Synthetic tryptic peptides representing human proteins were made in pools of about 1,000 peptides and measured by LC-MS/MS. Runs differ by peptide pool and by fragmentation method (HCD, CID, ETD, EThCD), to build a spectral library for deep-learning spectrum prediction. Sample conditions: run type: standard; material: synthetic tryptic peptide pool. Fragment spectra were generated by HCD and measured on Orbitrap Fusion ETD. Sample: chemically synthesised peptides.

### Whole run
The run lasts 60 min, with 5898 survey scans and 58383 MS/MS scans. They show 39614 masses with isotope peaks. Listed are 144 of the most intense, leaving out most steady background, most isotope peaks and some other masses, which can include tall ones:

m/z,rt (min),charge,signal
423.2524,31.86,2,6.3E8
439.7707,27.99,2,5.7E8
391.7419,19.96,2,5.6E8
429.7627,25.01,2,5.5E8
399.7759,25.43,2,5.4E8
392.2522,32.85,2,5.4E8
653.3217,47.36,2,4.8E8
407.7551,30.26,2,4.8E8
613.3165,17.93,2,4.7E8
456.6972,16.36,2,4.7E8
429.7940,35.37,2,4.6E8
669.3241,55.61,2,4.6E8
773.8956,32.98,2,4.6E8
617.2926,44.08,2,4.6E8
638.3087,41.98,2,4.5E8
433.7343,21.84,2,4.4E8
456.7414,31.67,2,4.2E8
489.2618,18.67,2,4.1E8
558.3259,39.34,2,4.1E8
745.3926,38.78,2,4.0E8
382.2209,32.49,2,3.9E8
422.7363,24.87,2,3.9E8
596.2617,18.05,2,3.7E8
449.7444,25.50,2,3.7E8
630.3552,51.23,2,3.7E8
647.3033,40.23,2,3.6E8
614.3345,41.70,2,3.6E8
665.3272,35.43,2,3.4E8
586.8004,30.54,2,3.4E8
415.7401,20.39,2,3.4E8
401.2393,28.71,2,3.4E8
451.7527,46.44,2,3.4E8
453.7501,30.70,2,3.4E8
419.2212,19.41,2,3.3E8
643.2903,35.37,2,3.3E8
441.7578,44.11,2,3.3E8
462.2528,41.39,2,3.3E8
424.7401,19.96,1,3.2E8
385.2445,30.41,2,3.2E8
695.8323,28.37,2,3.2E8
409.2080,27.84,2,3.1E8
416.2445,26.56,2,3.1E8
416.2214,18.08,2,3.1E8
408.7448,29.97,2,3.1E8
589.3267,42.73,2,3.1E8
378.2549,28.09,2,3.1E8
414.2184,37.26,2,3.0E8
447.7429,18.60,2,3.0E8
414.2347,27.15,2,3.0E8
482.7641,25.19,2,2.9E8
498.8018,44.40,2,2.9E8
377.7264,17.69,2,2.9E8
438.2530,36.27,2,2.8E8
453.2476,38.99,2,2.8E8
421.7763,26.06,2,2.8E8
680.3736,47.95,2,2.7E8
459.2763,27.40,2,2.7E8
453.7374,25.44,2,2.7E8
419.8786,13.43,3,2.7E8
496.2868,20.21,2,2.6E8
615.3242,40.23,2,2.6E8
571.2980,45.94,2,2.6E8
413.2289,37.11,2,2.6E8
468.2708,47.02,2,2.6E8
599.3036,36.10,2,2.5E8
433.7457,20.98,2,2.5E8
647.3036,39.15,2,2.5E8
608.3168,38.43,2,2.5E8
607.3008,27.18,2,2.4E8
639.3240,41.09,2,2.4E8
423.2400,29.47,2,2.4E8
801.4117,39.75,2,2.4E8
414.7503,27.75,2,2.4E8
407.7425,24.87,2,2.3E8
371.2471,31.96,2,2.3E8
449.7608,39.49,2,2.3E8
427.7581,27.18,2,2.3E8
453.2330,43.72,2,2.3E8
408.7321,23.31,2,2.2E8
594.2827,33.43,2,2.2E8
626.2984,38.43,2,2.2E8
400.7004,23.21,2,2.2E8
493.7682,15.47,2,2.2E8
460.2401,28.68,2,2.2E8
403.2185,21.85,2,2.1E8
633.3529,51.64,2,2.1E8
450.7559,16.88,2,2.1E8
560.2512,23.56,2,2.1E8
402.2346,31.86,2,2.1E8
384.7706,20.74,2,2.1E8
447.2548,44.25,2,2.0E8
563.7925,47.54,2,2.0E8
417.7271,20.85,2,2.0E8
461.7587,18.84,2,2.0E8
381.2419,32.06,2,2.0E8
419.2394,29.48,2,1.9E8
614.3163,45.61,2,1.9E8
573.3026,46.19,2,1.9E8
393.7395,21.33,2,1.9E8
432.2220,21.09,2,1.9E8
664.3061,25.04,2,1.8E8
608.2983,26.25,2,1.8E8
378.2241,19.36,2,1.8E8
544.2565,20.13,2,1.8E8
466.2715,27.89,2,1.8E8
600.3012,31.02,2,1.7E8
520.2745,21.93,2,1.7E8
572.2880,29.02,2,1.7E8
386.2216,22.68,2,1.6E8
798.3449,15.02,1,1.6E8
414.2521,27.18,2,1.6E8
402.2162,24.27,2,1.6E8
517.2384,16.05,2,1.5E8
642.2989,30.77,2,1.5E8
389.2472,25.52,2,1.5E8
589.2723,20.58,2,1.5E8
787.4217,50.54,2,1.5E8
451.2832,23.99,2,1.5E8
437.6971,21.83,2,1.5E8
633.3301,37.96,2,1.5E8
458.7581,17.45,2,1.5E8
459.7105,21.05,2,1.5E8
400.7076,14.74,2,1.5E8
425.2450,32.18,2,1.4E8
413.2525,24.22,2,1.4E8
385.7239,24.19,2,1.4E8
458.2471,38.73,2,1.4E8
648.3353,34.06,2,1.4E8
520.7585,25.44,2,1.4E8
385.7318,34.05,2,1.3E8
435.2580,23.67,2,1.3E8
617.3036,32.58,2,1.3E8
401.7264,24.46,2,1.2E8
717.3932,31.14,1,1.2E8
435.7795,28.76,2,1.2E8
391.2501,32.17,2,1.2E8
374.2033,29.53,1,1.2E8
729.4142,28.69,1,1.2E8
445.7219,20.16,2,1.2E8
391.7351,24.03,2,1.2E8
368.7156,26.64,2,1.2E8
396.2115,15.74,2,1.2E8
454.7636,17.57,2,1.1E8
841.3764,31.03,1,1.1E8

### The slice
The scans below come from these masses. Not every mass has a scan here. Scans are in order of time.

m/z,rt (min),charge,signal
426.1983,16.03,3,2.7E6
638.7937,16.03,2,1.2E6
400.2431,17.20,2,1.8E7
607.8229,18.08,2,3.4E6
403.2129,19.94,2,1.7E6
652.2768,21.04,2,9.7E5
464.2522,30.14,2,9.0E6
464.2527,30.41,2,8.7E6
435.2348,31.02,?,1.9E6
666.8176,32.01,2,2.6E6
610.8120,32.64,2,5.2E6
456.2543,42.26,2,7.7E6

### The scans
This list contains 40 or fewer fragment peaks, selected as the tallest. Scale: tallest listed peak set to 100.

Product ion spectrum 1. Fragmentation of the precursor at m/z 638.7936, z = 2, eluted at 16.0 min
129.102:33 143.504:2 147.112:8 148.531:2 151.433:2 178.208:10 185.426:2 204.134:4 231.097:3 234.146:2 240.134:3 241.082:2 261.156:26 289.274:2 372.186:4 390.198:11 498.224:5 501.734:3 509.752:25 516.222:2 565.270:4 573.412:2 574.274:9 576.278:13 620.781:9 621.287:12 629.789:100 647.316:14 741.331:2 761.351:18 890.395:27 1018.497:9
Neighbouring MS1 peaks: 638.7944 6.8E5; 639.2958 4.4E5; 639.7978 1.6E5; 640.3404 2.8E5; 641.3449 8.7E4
Assigned peaks:
147.112	y1 +K
204.134	y2 +G
261.156	y3 +G
390.198	y4 +E
576.278	y5 +W
647.316	y6 +A
761.351	y7 +N
890.395	y8 +E
1018.497	y9 +K
509.752	y9^2
574.274	y10^2 +E
516.222	b4
129.102	y1-H2O
372.186	y4-H2O
565.270	y10-H2O^2
241.082	b2-H2O
498.224	b4-H2O
231.097	a2
629.789	prec-H2O^2
Peptide call: EEKENAWEGGK - highly likely, 90%

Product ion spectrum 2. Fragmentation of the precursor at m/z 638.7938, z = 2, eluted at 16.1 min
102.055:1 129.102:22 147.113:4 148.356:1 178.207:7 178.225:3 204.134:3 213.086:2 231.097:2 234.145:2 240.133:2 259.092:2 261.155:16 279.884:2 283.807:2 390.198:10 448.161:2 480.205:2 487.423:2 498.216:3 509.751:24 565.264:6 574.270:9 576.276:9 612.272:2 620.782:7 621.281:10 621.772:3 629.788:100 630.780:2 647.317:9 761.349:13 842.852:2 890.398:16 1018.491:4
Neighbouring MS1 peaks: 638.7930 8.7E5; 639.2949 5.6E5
The same precursor as scan 1 and at about the same time. The peaks in common include scan 1's y4, y5, y6, y7, y8, y9, y9^2 and y10^2.
Assigned peaks:
147.113	y1 +K
204.134	y2 +G
261.155	y3 +G
390.198	y4 +E
576.276	y5 +W
647.317	y6 +A
761.349	y7 +N
890.398	y8 +E
1018.491	y9 +K
509.751	y9^2
574.270	y10^2 +E
259.092	b2 +EE
129.102	y1-H2O
565.264	y10-H2O^2
498.216	b4-H2O
102.055	a1
231.097	a2
629.788	prec-H2O^2
Peptide call: EEKENAWEGGK - highly likely, 90%

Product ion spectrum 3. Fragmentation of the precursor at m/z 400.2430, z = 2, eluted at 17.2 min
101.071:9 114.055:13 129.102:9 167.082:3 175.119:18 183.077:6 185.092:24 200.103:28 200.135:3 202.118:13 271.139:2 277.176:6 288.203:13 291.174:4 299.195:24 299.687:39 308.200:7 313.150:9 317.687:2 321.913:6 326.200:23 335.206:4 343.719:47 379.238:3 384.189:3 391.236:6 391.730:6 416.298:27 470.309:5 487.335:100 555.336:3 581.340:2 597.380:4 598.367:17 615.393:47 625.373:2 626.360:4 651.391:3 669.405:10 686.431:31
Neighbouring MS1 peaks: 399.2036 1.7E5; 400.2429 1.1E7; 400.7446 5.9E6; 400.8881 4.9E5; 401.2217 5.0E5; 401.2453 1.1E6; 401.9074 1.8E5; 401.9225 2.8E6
Assigned peaks:
175.119	y1 +R
288.203	y2 +L
416.298	y3 +K
487.335	y4 +A
615.393	y5 +Q
308.200	y5^2
686.431	y6 +A
343.719	y6^2
114.055	b1 +[+42.0106]-A
185.092	b2 +A
313.150	b3 +Q
384.189	b4 +A
625.373	b6 +KL
470.309	y4-NH3
598.367	y5-NH3
299.687	y5-NH3^2
669.405	y6-NH3
335.206	y6-NH3^2
167.082	b2-H2O
391.236	prec-H2O^2
391.730	prec-NH3^2
200.103	internal AQ
271.139	internal AQA
101.071	immonium Q
Peptide call: [+42.0106]-AAQAKLR - highly likely, 85%

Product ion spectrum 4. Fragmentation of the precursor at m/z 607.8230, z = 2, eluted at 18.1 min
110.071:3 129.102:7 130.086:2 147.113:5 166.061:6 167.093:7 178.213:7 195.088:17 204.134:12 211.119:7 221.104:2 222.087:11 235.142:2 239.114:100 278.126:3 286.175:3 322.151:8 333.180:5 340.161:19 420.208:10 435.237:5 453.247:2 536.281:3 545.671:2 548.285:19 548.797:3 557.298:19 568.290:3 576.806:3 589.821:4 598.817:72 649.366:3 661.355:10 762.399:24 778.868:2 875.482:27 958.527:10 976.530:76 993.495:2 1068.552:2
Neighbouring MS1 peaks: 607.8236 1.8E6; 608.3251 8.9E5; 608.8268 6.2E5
Assigned peaks:
147.113	y1 +K
204.134	y2 +G
333.180	y3 +E
420.208	y4 +S
661.355	y6 +IQ
762.399	y7 +T
875.482	y8 +I
976.530	y9 +T
557.298	y10^2 +H
239.114	b2 +TH
340.161	b3 +T
453.247	b4 +I
129.102	y1-H2O
130.086	y1-NH3
958.527	y9-H2O
221.104	b2-H2O
322.151	b3-H2O
435.237	b4-H2O
536.281	b5-H2O
649.366	b6-H2O
993.495	b9-H2O
211.119	a2
598.817	prec-H2O^2
110.071	immonium H
Peptide call: THTITIQSEGK - almost certain, 99%

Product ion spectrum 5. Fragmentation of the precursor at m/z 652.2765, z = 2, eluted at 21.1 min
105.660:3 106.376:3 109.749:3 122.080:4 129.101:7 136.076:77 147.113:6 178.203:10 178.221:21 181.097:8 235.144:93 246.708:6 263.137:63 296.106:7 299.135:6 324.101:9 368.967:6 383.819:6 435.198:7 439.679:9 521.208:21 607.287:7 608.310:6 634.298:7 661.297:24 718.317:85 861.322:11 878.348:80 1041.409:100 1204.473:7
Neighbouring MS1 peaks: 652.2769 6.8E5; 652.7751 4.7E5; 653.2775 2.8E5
Assigned peaks:
147.113	y1 +K
435.198	y3 +C[+57.0215]Q
661.297	y5 +PE
718.317	y6 +G
878.348	y7 +C[+57.0215]
439.679	y7^2
1041.409	y8 +Y
521.208	y8^2
1204.473	y9 +Y
263.137	b2 +VY
129.101	y1-H2O
861.322	y7-NH3
235.144	a2
296.106	internal YC[+57.0215]-CO
324.101	internal YC[+57.0215]
136.076	immonium Y
Peptide call: VYYC[+57.0215]GPEC[+57.0215]QK - almost certain, 99%

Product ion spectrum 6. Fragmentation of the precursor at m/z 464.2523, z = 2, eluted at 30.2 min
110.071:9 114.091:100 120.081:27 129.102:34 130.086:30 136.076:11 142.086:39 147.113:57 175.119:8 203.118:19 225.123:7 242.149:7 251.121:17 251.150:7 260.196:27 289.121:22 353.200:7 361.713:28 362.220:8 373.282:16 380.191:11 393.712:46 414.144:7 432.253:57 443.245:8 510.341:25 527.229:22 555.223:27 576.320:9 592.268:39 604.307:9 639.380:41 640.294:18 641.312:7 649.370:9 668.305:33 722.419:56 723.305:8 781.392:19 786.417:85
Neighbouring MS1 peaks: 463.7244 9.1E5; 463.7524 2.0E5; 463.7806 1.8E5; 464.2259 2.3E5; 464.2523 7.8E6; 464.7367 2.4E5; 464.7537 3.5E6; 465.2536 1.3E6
Assigned peaks:
147.113	y1 +K
260.196	y2 +L
373.282	y3 +L
510.341	y4 +H
639.380	y5 +E
786.417	y6 +M[+15.9949]
393.712	y6^2
142.086	b1 +[+42.0106]-V
289.121	b2 +M[+15.9949]
555.223	b4 +EH
668.305	b5 +L
781.392	b6 +L
129.102	y1-H2O
130.086	y1-NH3
722.419	y6-CH4SO
361.713	y6-CH4SO^2
225.123	b2-CH4SO
604.307	b5-CH4SO
114.091	a1
527.229	a4
432.253	prec-CH4SO^2
251.150	internal HL
380.191	internal EHL
414.144	internal M[+15.9949]EH
110.071	immonium H
Peptide call: [+42.0106]-VM[+15.9949]EHLLK - more likely than not, 75%

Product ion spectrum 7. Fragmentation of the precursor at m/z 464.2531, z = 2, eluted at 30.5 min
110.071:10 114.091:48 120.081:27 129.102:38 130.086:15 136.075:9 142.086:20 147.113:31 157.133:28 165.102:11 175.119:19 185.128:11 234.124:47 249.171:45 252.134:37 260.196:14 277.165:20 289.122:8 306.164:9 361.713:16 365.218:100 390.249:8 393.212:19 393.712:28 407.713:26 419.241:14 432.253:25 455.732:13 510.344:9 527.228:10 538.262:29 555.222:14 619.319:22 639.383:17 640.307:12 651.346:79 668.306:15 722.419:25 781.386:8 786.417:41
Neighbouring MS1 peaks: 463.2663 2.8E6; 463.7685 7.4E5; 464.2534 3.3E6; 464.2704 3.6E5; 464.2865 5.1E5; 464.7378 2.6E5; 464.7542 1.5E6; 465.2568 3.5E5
Assigned peaks:
147.113	y1 +K
260.196	y2 +L
510.344	y4 +HL
639.383	y5 +E
786.417	y6 +M[+15.9949]
393.712	y6^2
142.086	b1 +[+42.0106]-V
289.122	b2 +M[+15.9949]
555.222	b4 +EH
668.306	b5 +L
781.386	b6 +L
129.102	y1-H2O
130.086	y1-NH3
722.419	y6-CH4SO
361.713	y6-CH4SO^2
114.091	a1
527.228	a4
640.307	a5
432.253	prec-CH4SO^2
110.071	immonium H
Peptide call: [+42.0106]-VM[+15.9949]EHLLK - highly likely, 85%

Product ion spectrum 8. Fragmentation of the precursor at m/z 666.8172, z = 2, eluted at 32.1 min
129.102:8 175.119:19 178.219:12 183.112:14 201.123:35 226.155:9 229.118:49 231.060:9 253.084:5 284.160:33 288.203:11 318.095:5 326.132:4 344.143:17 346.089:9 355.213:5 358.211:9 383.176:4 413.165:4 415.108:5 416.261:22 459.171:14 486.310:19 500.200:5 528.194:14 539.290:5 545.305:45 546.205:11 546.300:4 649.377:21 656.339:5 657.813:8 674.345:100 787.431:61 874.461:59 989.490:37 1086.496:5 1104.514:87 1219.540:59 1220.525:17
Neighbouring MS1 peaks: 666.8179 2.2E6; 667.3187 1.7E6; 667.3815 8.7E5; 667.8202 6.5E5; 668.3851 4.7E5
Assigned peaks:
175.119	y1 +R
288.203	y2 +I
416.261	y3 +Q
545.305	y4 +E
674.345	y5 +E
787.431	y6 +L
874.461	y7 +S
989.490	y8 +D
1104.514	y9 +D
1219.540	y10 +D
229.118	b2 +LD
344.143	b3 +D
459.171	b4 +D
546.205	b5 +S
656.339	y5-H2O
1086.496	y9-H2O
326.132	b3-H2O
528.194	b5-H2O
201.123	a2
657.813	prec-H2O^2
231.060	internal DD
318.095	internal DDS
346.089	internal DDD
Peptide call: LDDDSLEEQIR - almost certain, 99%

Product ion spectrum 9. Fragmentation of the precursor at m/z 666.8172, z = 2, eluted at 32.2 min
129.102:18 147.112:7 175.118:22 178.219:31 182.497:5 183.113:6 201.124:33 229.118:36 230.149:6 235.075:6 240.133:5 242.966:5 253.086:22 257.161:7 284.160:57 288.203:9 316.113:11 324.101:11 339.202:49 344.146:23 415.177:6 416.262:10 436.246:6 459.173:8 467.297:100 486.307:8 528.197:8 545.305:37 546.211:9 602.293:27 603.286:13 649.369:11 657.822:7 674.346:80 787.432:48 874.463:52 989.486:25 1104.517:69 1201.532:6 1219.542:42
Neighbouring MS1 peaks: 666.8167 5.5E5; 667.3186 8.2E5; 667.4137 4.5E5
Same precursor as scan 8 and at about the same time. Recurring here: scan 8's y3, y4, y5, y6, y7, y8, y9 and y10.
Assigned peaks:
175.118	y1 +R
288.203	y2 +I
416.262	y3 +Q
545.305	y4 +E
674.346	y5 +E
787.432	y6 +L
874.463	y7 +S
989.486	y8 +D
1104.517	y9 +D
1219.542	y10 +D
229.118	b2 +LD
344.146	b3 +D
459.173	b4 +D
546.211	b5 +S
1201.532	y10-H2O
528.197	b5-H2O
201.124	a2
Peptide call: LDDDSLEEQIR - almost certain, 99%

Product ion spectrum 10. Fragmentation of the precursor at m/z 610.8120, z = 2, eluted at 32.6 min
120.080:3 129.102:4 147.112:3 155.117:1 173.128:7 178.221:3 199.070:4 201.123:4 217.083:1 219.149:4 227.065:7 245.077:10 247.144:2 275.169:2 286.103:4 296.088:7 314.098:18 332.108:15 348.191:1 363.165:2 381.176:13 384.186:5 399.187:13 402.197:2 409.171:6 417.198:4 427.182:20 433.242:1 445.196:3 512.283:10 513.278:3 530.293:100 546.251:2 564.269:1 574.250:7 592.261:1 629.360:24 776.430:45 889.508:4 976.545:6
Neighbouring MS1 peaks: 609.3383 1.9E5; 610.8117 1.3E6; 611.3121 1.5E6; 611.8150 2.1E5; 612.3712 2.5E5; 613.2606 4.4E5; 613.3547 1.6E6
Assigned peaks:
147.112	y1 +K
275.169	y2 +Q
433.242	y4 +GT
530.293	y5 +P
629.360	y6 +V
776.430	y7 +F
889.508	y8 +I
976.545	y9 +S
245.077	b2 +ED
332.108	b3 +S
445.196	b4 +I
592.261	b5 +F
129.102	y1-H2O
512.283	y5-H2O
227.065	b2-H2O
314.098	b3-H2O
427.182	b4-H2O
574.250	b5-H2O
217.083	a2
417.198	a4
564.269	a5
173.128	internal SI-CO
201.123	internal SI
219.149	internal FV-CO
247.144	internal FV
348.191	internal SIF
384.186	internal PGTQ
120.080	immonium F
Peptide call: EDSIFVPGTQK - almost certain, 99%

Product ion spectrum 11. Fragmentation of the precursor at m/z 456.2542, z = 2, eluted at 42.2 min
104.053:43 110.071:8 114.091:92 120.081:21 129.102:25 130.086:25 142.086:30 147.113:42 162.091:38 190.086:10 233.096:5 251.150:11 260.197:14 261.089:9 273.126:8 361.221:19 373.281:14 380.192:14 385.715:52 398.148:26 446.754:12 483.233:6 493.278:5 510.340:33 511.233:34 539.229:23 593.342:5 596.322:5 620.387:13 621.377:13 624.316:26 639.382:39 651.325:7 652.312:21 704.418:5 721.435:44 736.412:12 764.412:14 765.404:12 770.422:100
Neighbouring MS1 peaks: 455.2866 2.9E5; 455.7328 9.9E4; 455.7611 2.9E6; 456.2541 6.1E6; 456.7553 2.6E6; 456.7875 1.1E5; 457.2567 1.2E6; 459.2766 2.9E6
Against scan 7, this peptide measures about 16.00 Da lighter. Shared peaks include that scan's b1, y1, y2, y4 and y5. Shifted by that mass, divided by the ion's charge: scan 7's b2 to 273.126, b4 to 539.229, b5 to 652.312, y6 to 770.422, y6^2 to 385.715.
Assigned peaks:
147.113	y1 +K
260.197	y2 +L
373.281	y3 +L
510.340	y4 +H
639.382	y5 +E
770.422	y6 +M
385.715	y6^2
142.086	b1 +[+42.0106]-V
273.126	b2 +M
539.229	b4 +EH
652.312	b5 +L
129.102	y1-H2O
130.086	y1-NH3
621.377	y5-H2O
114.091	a1
511.233	a4
624.316	a5
233.096	internal ME-CO
251.150	internal HL
261.089	internal ME
380.192	internal EHL
398.148	internal MEH
493.278	internal EHLL
104.053	immonium M
110.071	immonium H
Peptide call: [+42.0106]-VMEHLLK - more likely than not, 75%

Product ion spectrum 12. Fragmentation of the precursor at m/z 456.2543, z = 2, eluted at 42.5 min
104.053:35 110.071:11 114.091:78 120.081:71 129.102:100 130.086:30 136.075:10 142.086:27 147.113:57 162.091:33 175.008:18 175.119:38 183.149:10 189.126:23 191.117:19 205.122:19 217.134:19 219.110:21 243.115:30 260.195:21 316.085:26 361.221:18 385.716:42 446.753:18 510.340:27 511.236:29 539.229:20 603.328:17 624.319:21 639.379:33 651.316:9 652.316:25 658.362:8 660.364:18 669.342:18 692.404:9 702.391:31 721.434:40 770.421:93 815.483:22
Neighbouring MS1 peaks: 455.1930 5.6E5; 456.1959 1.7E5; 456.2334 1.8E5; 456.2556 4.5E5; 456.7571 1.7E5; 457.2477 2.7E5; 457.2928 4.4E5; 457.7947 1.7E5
Compared with scan 7, this peptide measures about 16.00 Da lighter. Recurring here: scan 7's b1, y1, y2, y4 and y5. Shifted by that mass, divided by the ion's charge: that scan's b4 to 539.229, b5 to 652.316, y6 to 770.421, y6^2 to 385.716.
Assigned peaks:
147.113	y1 +K
260.195	y2 +L
510.340	y4 +HL
639.379	y5 +E
770.421	y6 +M
385.716	y6^2
142.086	b1 +[+42.0106]-V
539.229	b4 +MEH
652.316	b5 +L
129.102	y1-H2O
130.086	y1-NH3
114.091	a1
511.236	a4
624.319	a5
104.053	immonium M
110.071	immonium H
Peptide call: [+42.0106]-VMEHLLK - highly likely, 90%

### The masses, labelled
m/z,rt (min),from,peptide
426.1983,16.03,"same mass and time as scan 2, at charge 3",EEKENAWEGGK
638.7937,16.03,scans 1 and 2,EEKENAWEGGK
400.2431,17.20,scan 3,[+42.0106]-AAQAKLR
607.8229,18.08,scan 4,THTITIQSEGK
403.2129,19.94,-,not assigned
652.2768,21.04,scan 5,VYYC[+57.0215]GPEC[+57.0215]QK
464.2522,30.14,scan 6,[+42.0106]-VM[+15.9949]EHLLK (uncertain)
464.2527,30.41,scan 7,[+42.0106]-VM[+15.9949]EHLLK
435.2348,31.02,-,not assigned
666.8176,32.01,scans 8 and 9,LDDDSLEEQIR
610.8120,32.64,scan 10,EDSIFVPGTQK
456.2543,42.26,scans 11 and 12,[+42.0106]-VMEHLLK